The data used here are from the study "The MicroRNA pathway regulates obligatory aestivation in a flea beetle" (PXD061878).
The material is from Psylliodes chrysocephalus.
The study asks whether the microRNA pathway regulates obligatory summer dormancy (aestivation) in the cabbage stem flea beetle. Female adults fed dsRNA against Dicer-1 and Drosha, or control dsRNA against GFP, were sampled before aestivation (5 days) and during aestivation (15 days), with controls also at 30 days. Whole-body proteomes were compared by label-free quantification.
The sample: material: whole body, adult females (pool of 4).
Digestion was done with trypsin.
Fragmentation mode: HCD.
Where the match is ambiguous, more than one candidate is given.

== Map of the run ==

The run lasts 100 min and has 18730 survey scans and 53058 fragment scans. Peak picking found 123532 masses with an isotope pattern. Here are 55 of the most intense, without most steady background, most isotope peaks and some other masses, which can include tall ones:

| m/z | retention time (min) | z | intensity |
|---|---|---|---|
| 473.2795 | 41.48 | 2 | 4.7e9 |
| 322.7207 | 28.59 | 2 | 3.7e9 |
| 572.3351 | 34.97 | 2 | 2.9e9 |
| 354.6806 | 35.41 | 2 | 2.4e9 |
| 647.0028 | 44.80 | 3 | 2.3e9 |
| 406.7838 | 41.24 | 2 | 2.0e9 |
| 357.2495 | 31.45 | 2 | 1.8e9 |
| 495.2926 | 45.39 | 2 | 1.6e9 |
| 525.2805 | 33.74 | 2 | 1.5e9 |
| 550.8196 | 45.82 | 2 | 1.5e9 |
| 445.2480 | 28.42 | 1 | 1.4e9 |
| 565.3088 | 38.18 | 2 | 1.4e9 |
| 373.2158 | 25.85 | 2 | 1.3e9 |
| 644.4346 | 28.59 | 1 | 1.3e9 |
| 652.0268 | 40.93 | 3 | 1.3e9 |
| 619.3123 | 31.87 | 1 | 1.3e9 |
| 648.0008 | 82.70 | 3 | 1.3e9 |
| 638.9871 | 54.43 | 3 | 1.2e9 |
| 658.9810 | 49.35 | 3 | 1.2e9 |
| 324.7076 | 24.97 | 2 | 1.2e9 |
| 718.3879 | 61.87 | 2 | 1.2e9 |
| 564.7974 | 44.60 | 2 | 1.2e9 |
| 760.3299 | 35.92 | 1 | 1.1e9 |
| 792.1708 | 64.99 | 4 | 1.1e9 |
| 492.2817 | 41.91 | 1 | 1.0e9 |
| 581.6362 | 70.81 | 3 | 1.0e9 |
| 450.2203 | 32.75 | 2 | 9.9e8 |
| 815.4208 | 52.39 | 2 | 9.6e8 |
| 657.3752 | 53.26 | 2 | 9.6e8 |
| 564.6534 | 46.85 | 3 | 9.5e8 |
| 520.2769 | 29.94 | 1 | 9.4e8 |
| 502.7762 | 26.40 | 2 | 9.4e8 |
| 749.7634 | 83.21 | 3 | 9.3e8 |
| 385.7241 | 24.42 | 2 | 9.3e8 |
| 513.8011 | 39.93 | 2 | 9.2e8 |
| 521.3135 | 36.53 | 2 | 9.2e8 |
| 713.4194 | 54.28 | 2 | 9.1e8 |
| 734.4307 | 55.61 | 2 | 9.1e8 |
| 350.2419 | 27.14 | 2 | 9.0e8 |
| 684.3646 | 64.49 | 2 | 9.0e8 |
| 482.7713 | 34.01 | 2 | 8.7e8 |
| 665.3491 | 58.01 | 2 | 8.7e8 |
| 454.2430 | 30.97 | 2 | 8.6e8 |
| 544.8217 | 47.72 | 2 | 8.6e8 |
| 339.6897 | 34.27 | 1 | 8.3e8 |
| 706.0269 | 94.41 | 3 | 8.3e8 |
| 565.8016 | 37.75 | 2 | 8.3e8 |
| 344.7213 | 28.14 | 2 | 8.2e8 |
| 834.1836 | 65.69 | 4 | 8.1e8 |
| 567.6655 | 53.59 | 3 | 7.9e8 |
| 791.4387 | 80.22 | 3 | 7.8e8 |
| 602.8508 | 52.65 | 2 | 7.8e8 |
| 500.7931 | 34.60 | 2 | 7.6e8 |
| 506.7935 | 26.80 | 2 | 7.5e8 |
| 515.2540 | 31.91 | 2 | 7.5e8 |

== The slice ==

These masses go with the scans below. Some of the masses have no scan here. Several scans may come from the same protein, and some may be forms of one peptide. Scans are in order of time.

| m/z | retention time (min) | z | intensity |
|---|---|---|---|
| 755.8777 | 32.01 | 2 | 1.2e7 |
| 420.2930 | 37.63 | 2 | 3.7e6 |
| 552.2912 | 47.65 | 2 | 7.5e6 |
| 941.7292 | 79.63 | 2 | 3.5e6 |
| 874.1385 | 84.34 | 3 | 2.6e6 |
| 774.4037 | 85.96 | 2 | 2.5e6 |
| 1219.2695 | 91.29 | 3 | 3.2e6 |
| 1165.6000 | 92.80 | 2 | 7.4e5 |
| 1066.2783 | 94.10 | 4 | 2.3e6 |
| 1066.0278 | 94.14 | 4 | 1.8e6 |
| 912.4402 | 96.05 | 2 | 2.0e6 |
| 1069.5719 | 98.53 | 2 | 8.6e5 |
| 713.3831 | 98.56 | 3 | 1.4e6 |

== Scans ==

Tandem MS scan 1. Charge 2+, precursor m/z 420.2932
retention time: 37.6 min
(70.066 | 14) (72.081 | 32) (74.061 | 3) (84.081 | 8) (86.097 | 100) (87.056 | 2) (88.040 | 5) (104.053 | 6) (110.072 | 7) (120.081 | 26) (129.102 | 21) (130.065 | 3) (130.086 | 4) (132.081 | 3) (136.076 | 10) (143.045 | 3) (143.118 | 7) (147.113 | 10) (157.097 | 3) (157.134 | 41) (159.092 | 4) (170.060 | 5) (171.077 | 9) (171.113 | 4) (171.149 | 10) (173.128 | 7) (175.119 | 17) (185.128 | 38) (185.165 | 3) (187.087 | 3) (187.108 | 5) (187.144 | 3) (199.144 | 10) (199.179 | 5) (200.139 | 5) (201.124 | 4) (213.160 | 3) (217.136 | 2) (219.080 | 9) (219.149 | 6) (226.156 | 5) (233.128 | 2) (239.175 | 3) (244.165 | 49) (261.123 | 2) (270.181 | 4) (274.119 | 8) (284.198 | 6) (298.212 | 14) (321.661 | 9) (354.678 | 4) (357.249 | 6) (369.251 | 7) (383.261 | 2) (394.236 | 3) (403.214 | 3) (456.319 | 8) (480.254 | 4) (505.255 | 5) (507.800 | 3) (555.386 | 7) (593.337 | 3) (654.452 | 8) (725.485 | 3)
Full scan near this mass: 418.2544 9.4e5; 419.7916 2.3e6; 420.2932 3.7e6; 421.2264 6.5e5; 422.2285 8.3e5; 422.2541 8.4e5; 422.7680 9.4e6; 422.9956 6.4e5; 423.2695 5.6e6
Fragment ions:
| m/z | ion |
|---|---|
| 147.113 | y1 +K |
| 244.165 | y2 +P |
| 357.249 | y3 +I |
| 456.319 | y4 +V |
| 555.386 | y5 +V |
| 654.452 | y6 +V |
| 725.485 | y7 +A |
| 185.128 | b2 +LA |
| 284.198 | b3 +V |
| 383.261 | b4 +V |
| 129.102 | y1-H2O |
| 130.086 | y1-NH3 |
| 226.156 | y2-H2O |
| 157.134 | a2 |
| 143.118 | AV-CO internal |
| 171.113 | AV internal |
| 171.149 | VV-CO internal |
| 185.165 | VI-CO internal |
| 199.144 | VV internal |
| 213.160 | VI internal |
| 270.181 | AVV internal |
| 298.212 | VVV internal |
| 369.251 | AVVV internal |
| 70.066 | P immonium |
| 72.081 | V immonium |
| 84.081 | K-NH3 immonium |
| 86.097 | L/I immonium |
Ranking:
  LAVVVIPK isolated at M+1: 99%
From: Myosin light chain kinase, smooth muscle (PSYICH_LOCUS3362, A0A9P0G9M1)

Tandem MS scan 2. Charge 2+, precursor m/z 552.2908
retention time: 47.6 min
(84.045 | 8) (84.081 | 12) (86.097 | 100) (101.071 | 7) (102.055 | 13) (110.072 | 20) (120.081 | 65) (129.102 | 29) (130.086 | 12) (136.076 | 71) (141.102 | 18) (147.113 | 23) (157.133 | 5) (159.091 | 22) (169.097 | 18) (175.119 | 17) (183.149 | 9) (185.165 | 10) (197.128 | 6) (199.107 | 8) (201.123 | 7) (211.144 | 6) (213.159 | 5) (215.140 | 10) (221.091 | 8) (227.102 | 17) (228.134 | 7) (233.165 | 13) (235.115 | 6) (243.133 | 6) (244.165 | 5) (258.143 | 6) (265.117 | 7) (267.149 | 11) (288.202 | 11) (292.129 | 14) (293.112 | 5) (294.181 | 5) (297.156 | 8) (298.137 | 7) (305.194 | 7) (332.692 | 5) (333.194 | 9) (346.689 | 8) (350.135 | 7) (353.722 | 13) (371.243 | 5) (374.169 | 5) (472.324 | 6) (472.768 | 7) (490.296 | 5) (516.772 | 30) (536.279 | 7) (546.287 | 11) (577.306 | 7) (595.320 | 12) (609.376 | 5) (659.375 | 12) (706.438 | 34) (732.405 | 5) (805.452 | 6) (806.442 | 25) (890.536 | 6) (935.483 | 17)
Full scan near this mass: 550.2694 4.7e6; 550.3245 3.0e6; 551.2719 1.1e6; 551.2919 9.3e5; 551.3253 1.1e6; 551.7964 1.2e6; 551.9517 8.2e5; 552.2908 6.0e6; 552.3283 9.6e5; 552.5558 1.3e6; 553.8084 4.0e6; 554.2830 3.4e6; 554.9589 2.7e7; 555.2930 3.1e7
Fragment ions:
| m/z | ion |
|---|---|
| 175.119 | y1 +R |
| 288.202 | y2 +L |
| 546.287 | y4 +EE |
| 659.375 | y5 +L |
| 806.442 | y6 +F |
| 935.483 | y7 +E |
| 516.772 | y8^2+ +P |
| 169.097 | b2 +AP |
| 298.137 | b3 +E |
| 141.102 | a2 |
| 374.169 | PEF internal |
| 84.045 | E-H2O immonium |
| 86.097 | L/I immonium |
| 102.055 | E immonium |
| 120.081 | F immonium |
Ranking:
  APEFLEELR: 99%
From: Myosin light chain kinase, smooth muscle (PSYICH_LOCUS3362, A0A9P0G9M1)

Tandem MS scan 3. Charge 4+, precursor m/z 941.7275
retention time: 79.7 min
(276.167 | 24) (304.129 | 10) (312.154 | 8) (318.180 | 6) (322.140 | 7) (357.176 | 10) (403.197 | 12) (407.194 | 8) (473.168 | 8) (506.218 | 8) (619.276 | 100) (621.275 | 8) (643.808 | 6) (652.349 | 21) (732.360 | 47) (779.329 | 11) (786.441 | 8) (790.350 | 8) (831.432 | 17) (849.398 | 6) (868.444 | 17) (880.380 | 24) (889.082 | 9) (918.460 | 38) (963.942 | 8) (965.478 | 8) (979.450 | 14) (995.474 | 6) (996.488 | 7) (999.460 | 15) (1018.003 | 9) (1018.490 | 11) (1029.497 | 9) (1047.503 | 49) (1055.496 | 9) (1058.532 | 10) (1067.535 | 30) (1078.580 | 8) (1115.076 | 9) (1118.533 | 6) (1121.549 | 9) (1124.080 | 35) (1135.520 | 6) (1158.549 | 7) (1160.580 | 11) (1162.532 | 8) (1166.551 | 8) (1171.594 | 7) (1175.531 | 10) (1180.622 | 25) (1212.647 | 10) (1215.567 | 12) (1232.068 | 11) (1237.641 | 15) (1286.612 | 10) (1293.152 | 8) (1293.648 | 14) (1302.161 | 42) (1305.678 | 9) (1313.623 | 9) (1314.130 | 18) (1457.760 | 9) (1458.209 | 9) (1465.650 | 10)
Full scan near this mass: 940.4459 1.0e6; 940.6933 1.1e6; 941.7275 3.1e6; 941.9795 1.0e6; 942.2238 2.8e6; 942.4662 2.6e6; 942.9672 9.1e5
Fragment ions:
| m/z | ion |
|---|---|
| 407.194 | y3 +MEK |
| 619.276 | y5 +PD |
| 732.360 | y6 +I |
| 831.432 | y7 +V |
| 918.460 | y8 +S |
| 1047.503 | y9 +E |
| 1160.580 | y10 +I |
| 995.474 | b9 |
| 1158.549 | b10 +Y |
| 1286.612 | b11 +Q |
| 643.808 | b11^2+ |
| 1018.003 | b18^2+ |
| 1067.535 | b19^2+ +V |
| 1124.080 | b20^2+ +L |
| 1180.622 | b21^2+ +L |
| 1237.641 | b22^2+ +N |
| 1302.161 | b23^2+ +E |
| 868.444 | b23^3+ |
| 1029.497 | y9-H2O |
| 1058.532 | b19-H2O^2+ |
| 1115.076 | b20-H2O^2+ |
| 1293.152 | b23-H2O^2+ |
| 1293.648 | b23-NH3^2+ |
| 1457.760 | b26-H2O^2+ |
| 1458.209 | b26-NH3^2+ |
| 357.176 | LNE internal |
| 473.168 | PDME internal |
Ranking:
  ETANVETHIYQPVVSHTQVLLNEIESVIPDMEK isolated at M+1: 90%
From: Myosin light chain kinase, smooth muscle (PSYICH_LOCUS3362, A0A9P0G9M1)

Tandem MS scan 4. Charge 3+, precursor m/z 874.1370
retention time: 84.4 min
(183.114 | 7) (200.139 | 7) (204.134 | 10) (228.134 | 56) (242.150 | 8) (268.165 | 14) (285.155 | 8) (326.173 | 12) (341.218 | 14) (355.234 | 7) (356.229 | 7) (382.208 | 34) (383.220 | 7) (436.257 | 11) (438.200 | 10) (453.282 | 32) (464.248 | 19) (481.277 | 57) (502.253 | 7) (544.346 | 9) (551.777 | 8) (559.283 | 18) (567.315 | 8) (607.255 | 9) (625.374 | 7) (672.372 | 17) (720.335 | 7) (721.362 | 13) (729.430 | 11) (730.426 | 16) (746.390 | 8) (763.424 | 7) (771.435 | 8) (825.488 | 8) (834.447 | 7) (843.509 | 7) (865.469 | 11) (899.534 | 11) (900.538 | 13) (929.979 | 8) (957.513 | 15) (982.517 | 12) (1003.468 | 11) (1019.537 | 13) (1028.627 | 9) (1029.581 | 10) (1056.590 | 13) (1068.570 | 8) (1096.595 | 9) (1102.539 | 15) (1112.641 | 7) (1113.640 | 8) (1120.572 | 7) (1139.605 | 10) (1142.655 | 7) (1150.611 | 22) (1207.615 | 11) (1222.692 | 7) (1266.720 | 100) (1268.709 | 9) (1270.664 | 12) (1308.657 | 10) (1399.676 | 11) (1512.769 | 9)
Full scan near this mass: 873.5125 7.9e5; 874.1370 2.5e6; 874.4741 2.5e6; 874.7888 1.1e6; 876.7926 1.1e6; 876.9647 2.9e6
Fragment ions:
| m/z | ion |
|---|---|
| 625.374 | y5 |
| 825.488 | y7 +SI |
| 1068.570 | y9 +NE |
| 1139.605 | y10 +A |
| 1270.664 | y11 +M |
| 1399.676 | y12 +E |
| 1512.769 | y13 +L |
| 1096.595 | y19^2+ |
| 228.134 | b2 +IN |
| 341.218 | b3 +L |
| 982.517 | y17-H2O^2+ |
| 200.139 | a2 |
Ranking:
  INLSPIDIQLLEMANESIIDLHK isolated at M+1: 80%
  INLSPIDIQ[Deamidated]LLEMANESIIDLHK: 10%
The extra dalton could be deamidation or an isotope peak.
From: Myosin light chain kinase, smooth muscle (PSYICH_LOCUS3362, A0A9P0G9M1)

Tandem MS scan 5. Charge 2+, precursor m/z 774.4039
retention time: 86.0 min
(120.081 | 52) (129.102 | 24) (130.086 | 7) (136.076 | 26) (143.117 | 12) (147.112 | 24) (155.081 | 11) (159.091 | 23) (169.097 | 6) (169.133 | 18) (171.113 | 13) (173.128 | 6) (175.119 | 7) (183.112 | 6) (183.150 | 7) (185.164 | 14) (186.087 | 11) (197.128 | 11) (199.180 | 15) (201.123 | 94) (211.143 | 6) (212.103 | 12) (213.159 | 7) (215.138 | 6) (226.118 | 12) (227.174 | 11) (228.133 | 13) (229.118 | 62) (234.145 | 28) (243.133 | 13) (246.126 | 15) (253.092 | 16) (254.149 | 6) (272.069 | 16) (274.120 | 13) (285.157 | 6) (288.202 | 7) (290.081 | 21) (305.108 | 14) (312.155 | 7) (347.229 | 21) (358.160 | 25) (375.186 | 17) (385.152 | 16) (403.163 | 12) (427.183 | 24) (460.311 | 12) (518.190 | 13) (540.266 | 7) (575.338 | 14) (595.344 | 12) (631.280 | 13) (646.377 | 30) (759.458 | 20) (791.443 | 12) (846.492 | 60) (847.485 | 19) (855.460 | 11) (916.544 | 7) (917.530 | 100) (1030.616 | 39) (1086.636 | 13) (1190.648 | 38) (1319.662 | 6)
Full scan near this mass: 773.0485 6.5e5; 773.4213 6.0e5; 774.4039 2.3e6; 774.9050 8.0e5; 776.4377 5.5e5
Fragment ions:
| m/z | ion |
|---|---|
| 147.112 | y1 +K |
| 234.145 | y2 +S |
| 347.229 | y3 +L |
| 460.311 | y4 +L |
| 575.338 | y5 +D |
| 646.377 | y6 +A |
| 759.458 | y7 +I |
| 846.492 | y8 +S |
| 917.530 | y9 +A |
| 1030.616 | y10 +L |
| 1190.648 | y11 +C[Carbamidomethyl] |
| 229.118 | b2 +DL |
| 358.160 | b3 +E |
| 518.190 | b4 +C[Carbamidomethyl] |
| 631.280 | b5 +L |
| 129.102 | y1-H2O |
| 130.086 | y1-NH3 |
| 201.123 | a2 |
| 199.180 | LL-CO internal |
| 215.138 | LE-CO internal |
| 227.174 | LL internal |
| 243.133 | LE internal |
| 246.126 | C[Carbamidomethyl]L-CO internal |
| 272.069 | EC[Carbamidomethyl]-H2O internal |
| 274.120 | C[Carbamidomethyl]L internal |
| 290.081 | EC[Carbamidomethyl] internal |
| 385.152 | LEC[Carbamidomethyl]-H2O internal |
| 403.163 | LEC[Carbamidomethyl] internal |
Ranking:
  DLEC[Carbamidomethyl]LASIADLLSK: 99%
From: Myosin light chain kinase, smooth muscle (PSYICH_LOCUS3362, A0A9P0G9M1)

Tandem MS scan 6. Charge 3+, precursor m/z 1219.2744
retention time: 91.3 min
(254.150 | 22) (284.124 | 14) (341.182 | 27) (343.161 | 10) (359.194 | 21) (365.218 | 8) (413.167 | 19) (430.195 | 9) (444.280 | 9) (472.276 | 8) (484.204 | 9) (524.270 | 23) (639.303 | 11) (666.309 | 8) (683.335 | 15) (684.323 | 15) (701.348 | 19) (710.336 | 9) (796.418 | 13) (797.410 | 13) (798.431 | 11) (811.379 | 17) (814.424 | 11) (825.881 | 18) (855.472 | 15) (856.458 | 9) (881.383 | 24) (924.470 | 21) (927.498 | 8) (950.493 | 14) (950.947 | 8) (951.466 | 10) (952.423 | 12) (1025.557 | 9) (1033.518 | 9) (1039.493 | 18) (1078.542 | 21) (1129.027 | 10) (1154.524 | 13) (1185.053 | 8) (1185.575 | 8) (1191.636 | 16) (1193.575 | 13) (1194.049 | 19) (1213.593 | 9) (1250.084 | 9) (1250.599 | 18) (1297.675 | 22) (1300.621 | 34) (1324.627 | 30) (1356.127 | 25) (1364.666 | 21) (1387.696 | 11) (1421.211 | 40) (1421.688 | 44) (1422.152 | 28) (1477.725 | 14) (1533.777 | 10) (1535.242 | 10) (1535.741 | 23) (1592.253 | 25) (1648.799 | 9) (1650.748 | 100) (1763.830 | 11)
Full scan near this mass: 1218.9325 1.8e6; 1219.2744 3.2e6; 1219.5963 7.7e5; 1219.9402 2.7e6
Fragment ions:
| m/z | ion |
|---|---|
| 524.270 | y4 |
| 639.303 | y5 +D |
| 710.336 | y6 +A |
| 811.379 | y7 +T |
| 924.470 | y8 +I |
| 1039.493 | y9 +D |
| 1154.524 | y10 +D |
| 1324.627 | y12 +GL |
| 1650.748 | y15 +PND |
| 825.881 | y15^2+ |
| 1763.830 | y16 +I |
| 950.947 | y17^2+ +H |
| 1129.027 | y20^2+ +NIE |
| 1193.575 | y21^2+ +E |
| 1250.084 | y22^2+ +L |
| 1300.621 | y23^2+ +T |
| 1364.666 | y24^2+ +Q |
| 1421.211 | y25^2+ +L |
| 1477.725 | y26^2+ +L |
| 1535.242 | y27^2+ +D |
| 1592.253 | y28^2+ +N |
| 1648.799 | y29^2+ +L |
| 359.194 | b4 |
| 472.276 | b5 +L |
| 701.348 | b7 +ND |
| 814.424 | b8 +L |
| 927.498 | b9 +L |
| 1250.599 | y11-NH3 |
| 1185.053 | y21-NH3^2+ |
| 1356.127 | y24-NH3^2+ |
| 254.150 | b3-H2O |
| 341.182 | b4-H2O |
| 683.335 | b7-H2O |
| 684.323 | b7-NH3 |
| 796.418 | b8-H2O |
| 797.410 | b8-NH3 |
| 444.280 | a5 |
| 343.161 | LND internal |
| 430.195 | SLND internal |
| 1535.741 | y27^2+ 13C |
Ranking:
  ISASLNDLLQTLENIEHIPNDGLDDITADTFEK isolated at M+1: 99%
From: Myosin light chain kinase, smooth muscle (PSYICH_LOCUS3362, A0A9P0G9M1)

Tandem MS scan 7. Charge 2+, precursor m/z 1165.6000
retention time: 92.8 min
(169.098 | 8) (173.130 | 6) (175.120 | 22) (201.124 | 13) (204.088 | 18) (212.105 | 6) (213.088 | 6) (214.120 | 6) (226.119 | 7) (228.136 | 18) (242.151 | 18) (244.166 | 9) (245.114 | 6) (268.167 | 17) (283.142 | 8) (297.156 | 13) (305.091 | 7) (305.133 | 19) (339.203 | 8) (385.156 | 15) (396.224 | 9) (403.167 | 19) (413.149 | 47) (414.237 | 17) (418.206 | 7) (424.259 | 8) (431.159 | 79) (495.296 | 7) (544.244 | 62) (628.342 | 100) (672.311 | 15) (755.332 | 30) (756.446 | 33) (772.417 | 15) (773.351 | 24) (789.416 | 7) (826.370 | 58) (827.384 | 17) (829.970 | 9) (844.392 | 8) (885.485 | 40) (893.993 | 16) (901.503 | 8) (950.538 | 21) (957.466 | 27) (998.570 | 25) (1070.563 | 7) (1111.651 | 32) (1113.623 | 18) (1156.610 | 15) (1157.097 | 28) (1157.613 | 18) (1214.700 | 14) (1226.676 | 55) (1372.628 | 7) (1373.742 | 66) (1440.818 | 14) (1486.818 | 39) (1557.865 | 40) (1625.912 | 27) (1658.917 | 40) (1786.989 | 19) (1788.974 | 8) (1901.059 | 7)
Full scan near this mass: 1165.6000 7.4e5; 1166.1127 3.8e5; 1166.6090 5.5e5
Fragment ions:
| m/z | ion |
|---|---|
| 175.120 | y1 +R |
| 418.206 | y3 +NE |
| 628.342 | y5 +PL |
| 756.446 | y6 +K |
| 885.485 | y7 +E |
| 998.570 | y8 +I |
| 1111.651 | y9 +L |
| 1226.676 | y10 +D |
| 1373.742 | y11 +F |
| 1486.818 | y12 +I |
| 1557.865 | y13 +A |
| 1658.917 | y14 +T |
| 829.970 | y14^2+ |
| 1786.989 | y15 +Q |
| 893.993 | y15^2+ |
| 950.538 | y16^2+ +L |
| 431.159 | b4 |
| 544.244 | b5 +L |
| 672.311 | b6 +Q |
| 773.351 | b7 +T |
| 844.392 | b8 +A |
| 957.466 | b9 +I |
| 413.149 | b4-H2O |
| 755.332 | b7-H2O |
| 826.370 | b8-H2O |
| 403.167 | a4 |
| 1156.610 | parent-H2O^2+ |
| 1157.097 | parent-NH3^2+ |
| 228.136 | LN internal |
| 242.151 | LQ internal |
| 414.237 | LQTA internal |
Ranking:
  C[Pyro-carbamidomethyl]TSVLQTAIFDLIEKPLNER: 35%
From: Myosin light chain kinase, smooth muscle (PSYICH_LOCUS3362, A0A9P0G9M1), if the peptide is right

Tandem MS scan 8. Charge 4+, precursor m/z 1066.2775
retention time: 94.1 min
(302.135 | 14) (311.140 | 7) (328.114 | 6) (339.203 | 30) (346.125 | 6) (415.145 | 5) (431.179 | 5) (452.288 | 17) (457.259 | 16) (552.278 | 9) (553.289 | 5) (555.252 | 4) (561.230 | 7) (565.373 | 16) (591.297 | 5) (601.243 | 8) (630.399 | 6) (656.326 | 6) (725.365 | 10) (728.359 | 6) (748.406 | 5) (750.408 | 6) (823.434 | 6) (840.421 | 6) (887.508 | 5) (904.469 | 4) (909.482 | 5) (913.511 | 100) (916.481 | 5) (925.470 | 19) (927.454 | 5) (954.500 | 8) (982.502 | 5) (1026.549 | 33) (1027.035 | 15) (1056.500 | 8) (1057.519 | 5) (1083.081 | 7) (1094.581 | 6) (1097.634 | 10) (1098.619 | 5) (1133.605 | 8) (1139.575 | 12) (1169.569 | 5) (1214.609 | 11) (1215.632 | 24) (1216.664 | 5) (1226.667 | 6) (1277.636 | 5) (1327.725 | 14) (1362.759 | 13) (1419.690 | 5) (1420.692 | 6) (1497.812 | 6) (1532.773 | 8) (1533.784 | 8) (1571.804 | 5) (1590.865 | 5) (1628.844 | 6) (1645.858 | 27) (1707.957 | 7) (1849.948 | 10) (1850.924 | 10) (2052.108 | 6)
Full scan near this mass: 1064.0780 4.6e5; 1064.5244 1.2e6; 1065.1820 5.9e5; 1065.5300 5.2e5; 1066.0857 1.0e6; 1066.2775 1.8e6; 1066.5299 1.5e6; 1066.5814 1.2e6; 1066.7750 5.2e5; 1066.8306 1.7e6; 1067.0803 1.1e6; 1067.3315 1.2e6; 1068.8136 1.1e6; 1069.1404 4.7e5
Fragment ions:
| m/z | ion |
|---|---|
| 591.297 | y5 |
| 728.359 | y6 +H |
| 927.454 | y8 +QA |
| 1056.500 | y9 +E |
| 1169.569 | y10 +L |
| 1849.948 | y16 |
| 925.470 | y16^2+ |
| 1277.636 | y34^3+ |
| 302.135 | b3 +SVD |
| 431.179 | b4 +E |
| 916.481 | y16-H2O^2+ |
| 601.243 | b6-H2O |
Ranking:
  SVDETSPIN[Deamidated]QISESINHFVEALPDILNQLEQAHSEDIK isolated at M+1: 20%
  SVDETSPINQISESINHFVEALPDILNQLEQAHSEDIK isolated at M+2: 15%
  SVDETSPINQISESIN[Deamidated]HFVEALPDILNQLEQAHSEDIK isolated at M+1: 15%
The extra dalton could be deamidation or an isotope peak.
From: Myosin light chain kinase, smooth muscle (PSYICH_LOCUS3362, A0A9P0G9M1), if the peptide is right

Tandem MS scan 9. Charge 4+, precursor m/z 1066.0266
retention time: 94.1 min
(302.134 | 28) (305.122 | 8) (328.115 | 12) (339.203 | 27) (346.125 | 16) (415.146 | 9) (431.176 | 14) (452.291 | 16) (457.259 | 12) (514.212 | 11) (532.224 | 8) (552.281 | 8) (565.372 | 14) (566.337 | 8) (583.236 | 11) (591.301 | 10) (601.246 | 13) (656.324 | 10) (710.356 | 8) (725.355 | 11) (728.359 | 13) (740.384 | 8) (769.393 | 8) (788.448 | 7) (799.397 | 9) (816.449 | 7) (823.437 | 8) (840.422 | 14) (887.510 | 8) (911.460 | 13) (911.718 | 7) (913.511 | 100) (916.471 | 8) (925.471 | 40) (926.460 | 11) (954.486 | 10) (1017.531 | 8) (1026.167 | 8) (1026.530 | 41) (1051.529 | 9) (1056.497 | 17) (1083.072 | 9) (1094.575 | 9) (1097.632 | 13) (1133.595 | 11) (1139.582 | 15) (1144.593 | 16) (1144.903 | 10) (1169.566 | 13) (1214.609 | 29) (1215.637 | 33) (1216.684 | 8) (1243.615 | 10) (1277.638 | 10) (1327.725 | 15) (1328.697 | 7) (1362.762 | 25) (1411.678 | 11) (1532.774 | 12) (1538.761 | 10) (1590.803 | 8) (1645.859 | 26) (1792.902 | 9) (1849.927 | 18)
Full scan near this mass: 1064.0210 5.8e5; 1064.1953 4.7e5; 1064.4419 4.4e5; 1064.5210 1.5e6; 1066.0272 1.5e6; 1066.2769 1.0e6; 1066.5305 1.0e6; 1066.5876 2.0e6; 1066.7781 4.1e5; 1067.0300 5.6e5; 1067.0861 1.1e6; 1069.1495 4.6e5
Fragment ions:
| m/z | ion |
|---|---|
| 591.301 | y5 |
| 728.359 | y6 +H |
| 799.397 | y7 +A |
| 1056.497 | y9 +EQ |
| 1169.566 | y10 +L |
| 1411.678 | y12 +NQ |
| 1849.927 | y16 |
| 925.471 | y16^2+ |
| 1017.531 | y18^2+ +AL |
| 1538.761 | y27^2+ |
| 1026.167 | y27^3+ |
| 1144.903 | y30^3+ +N[Deamidated]QI |
| 1277.638 | y34^3+ |
| 302.134 | b3 +SVD |
| 431.176 | b4 +E |
| 532.224 | b5 +T |
| 710.356 | y6-H2O |
| 916.471 | y16-H2O^2+ |
| 514.212 | b5-H2O |
| 601.246 | b6-H2O |
| 328.115 | DET-H2O internal |
| 346.125 | DET internal |
Ranking:
  SVDETSPIN[Deamidated]QISESINHFVEALPDILNQLEQAHSEDIK: 40%
  SVDETSPINQISESINHFVEALPDILNQLEQAHSEDIK isolated at M+1: 35%
  SVDETSPINQ[Deamidated]ISESINHFVEALPDILNQLEQAHSEDIK: 10%
  SVDETSPINQISESIN[Deamidated]HFVEALPDILNQLEQAHSEDIK: 5%
The extra dalton could be deamidation or an isotope peak.
From: Myosin light chain kinase, smooth muscle (PSYICH_LOCUS3362, A0A9P0G9M1)

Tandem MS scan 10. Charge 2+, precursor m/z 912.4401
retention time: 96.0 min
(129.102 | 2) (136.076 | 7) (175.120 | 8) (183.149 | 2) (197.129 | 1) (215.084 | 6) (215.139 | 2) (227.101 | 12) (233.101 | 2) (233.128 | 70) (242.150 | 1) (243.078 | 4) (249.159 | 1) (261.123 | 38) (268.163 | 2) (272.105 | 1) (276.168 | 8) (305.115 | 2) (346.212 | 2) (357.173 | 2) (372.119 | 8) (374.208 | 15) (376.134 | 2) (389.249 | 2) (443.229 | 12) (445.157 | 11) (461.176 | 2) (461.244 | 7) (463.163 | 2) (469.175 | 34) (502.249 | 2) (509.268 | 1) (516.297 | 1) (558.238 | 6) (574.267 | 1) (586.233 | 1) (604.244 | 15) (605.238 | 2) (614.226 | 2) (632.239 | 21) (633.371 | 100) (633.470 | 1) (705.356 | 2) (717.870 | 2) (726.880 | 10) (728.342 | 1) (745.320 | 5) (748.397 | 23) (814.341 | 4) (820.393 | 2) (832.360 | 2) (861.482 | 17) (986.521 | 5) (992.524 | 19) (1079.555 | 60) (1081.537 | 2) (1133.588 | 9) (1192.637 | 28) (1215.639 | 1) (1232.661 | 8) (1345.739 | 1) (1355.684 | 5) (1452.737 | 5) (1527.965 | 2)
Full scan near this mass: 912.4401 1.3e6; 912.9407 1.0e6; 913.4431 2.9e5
Fragment ions:
| m/z | ion |
|---|---|
| 175.120 | y1 +R |
| 276.168 | y2 +T |
| 389.249 | y3 +L |
| 633.371 | y5 +PF |
| 748.397 | y6 +D |
| 861.482 | y7 +L |
| 992.524 | y8 +M |
| 1079.555 | y9 +S |
| 1192.637 | y10 +L |
| 1355.684 | y11 +Y |
| 1452.737 | y12 +P |
| 726.880 | y12^2+ |
| 243.078 | b2 +C[Pyro-carbamidomethyl]V |
| 372.119 | b3 +E |
| 469.175 | b4 +P |
| 632.239 | b5 +Y |
| 745.320 | b6 +L |
| 832.360 | b7 +S |
| 717.870 | y12-H2O^2+ |
| 614.226 | b5-H2O |
| 814.341 | b7-H2O |
| 215.084 | a2 |
| 604.244 | a5 |
| 197.129 | LT-H2O internal |
| 215.139 | LT internal |
| 227.101 | EP internal |
| 233.128 | PY-CO internal |
| 261.123 | PY internal |
| 374.208 | PYL internal |
| 136.076 | Y immonium |
Ranking:
  C[Pyro-carbamidomethyl]VEPYLSMLDPFLTR: 75%
From: Myosin light chain kinase, smooth muscle (PSYICH_LOCUS3362, A0A9P0G9M1), if the peptide is right

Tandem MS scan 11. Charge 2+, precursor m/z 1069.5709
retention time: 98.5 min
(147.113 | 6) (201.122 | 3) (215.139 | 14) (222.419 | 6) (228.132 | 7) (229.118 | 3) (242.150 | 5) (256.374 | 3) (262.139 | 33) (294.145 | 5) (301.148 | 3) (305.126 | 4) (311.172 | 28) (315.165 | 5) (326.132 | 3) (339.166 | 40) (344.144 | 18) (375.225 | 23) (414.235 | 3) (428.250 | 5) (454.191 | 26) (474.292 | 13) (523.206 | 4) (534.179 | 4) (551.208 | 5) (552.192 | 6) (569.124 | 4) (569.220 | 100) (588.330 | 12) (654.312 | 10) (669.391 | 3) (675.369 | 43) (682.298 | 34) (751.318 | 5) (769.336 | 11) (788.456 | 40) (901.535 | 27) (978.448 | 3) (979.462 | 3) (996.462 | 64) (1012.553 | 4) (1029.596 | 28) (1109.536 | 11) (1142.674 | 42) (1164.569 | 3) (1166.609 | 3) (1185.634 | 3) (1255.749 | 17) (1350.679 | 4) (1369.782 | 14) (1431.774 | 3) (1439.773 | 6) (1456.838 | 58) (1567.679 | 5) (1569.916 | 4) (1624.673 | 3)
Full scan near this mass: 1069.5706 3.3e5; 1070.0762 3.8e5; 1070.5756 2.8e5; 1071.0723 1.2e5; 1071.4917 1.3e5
Fragment ions:
| m/z | ion |
|---|---|
| 147.113 | y1 +K |
| 262.139 | y2 +D |
| 375.225 | y3 +I |
| 474.292 | y4 +V |
| 588.330 | y5 +N |
| 675.369 | y6 +S |
| 788.456 | y7 +L |
| 901.535 | y8 +I |
| 1029.596 | y9 +Q |
| 1142.674 | y10 +L |
| 1255.749 | y11 +L |
| 1369.782 | y12 +N |
| 1456.838 | y13 +S |
| 1569.916 | y14 +I |
| 339.166 | b3 +[Gln->pyro-Glu]-QNI |
| 454.191 | b4 +D |
| 569.220 | b5 +D |
| 682.298 | b6 +I |
| 769.336 | b7 +S |
| 996.462 | b9 +NL |
| 1109.536 | b10 +L |
| 1350.679 | b12 +QI |
| 1012.553 | y9-NH3 |
| 551.208 | b5-H2O |
| 552.192 | b5-NH3 |
| 751.318 | b7-H2O |
| 978.448 | b9-H2O |
| 311.172 | a3 |
| 654.312 | a6 |
| 201.122 | IS internal |
| 228.132 | NI internal |
| 229.118 | ID internal |
| 242.150 | LQ internal |
| 301.148 | SNV internal |
| 315.165 | ISN internal |
| 344.144 | IDD internal |
| 414.235 | LSNV internal |
| 428.250 | ISNL internal |
Ranking:
  [Gln->pyro-Glu]-QNIDDISNLLQILSNVIDK: 99%
From: Myosin light chain kinase, smooth muscle (PSYICH_LOCUS3362, A0A9P0G9M1)

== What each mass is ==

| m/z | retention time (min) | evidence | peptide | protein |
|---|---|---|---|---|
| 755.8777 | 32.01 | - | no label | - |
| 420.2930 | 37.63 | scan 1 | LAVVVIPK isolated at M+1 | Myosin light chain kinase, smooth muscle (A0A9P0G9M1) |
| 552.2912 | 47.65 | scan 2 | APEFLEELR | Myosin light chain kinase, smooth muscle (A0A9P0G9M1) |
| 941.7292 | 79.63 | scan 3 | ETANVETHIYQPVVSHTQVLLNEIESVIPDMEK isolated at M+1 | Myosin light chain kinase, smooth muscle (A0A9P0G9M1) |
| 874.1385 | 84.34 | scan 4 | INLSPIDIQLLEMANESIIDLHK isolated at M+1 (uncertain) | Myosin light chain kinase, smooth muscle (A0A9P0G9M1) |
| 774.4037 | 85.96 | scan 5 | DLEC[Carbamidomethyl]LASIADLLSK | Myosin light chain kinase, smooth muscle (A0A9P0G9M1) |
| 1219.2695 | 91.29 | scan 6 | ISASLNDLLQTLENIEHIPNDGLDDITADTFEK isolated at M+1 | Myosin light chain kinase, smooth muscle (A0A9P0G9M1) |
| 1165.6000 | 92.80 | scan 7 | C[Pyro-carbamidomethyl]TSVLQTAIFDLIEKPLNER (only a guess) | Myosin light chain kinase, smooth muscle (A0A9P0G9M1), if the peptide is right |
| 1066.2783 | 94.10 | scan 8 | SVDETSPIN[Deamidated]QISESINHFVEALPDILNQLEQAHSEDIK isolated at M+1 (only a guess) | Myosin light chain kinase, smooth muscle (A0A9P0G9M1), if the peptide is right |
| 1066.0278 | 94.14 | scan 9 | SVDETSPIN[Deamidated]QISESINHFVEALPDILNQLEQAHSEDIK (uncertain) | Myosin light chain kinase, smooth muscle (A0A9P0G9M1) |
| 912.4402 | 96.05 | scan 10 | C[Pyro-carbamidomethyl]VEPYLSMLDPFLTR (uncertain) | Myosin light chain kinase, smooth muscle (A0A9P0G9M1), if the peptide is right |
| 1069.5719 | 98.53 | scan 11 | [Gln->pyro-Glu]-QNIDDISNLLQILSNVIDK | Myosin light chain kinase, smooth muscle (A0A9P0G9M1) |
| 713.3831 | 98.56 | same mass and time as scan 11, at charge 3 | [Gln->pyro-Glu]-QNIDDISNLLQILSNVIDK | Myosin light chain kinase, smooth muscle (A0A9P0G9M1) |

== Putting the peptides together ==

- Scans 1, 2, 3, 4, 5, 6, 9 and 11: 8 peptides of Myosin light chain kinase, smooth muscle (PSYICH_LOCUS3362, A0A9P0G9M1). These scans cover residues 164-172, 1797-1810, 2252-2284, 2979-3016, 3762-3769, 3992-4014, 4852-4870 and 4996-5028 of its 12291 residues. Scans 7, 8 and 10 may belong here too.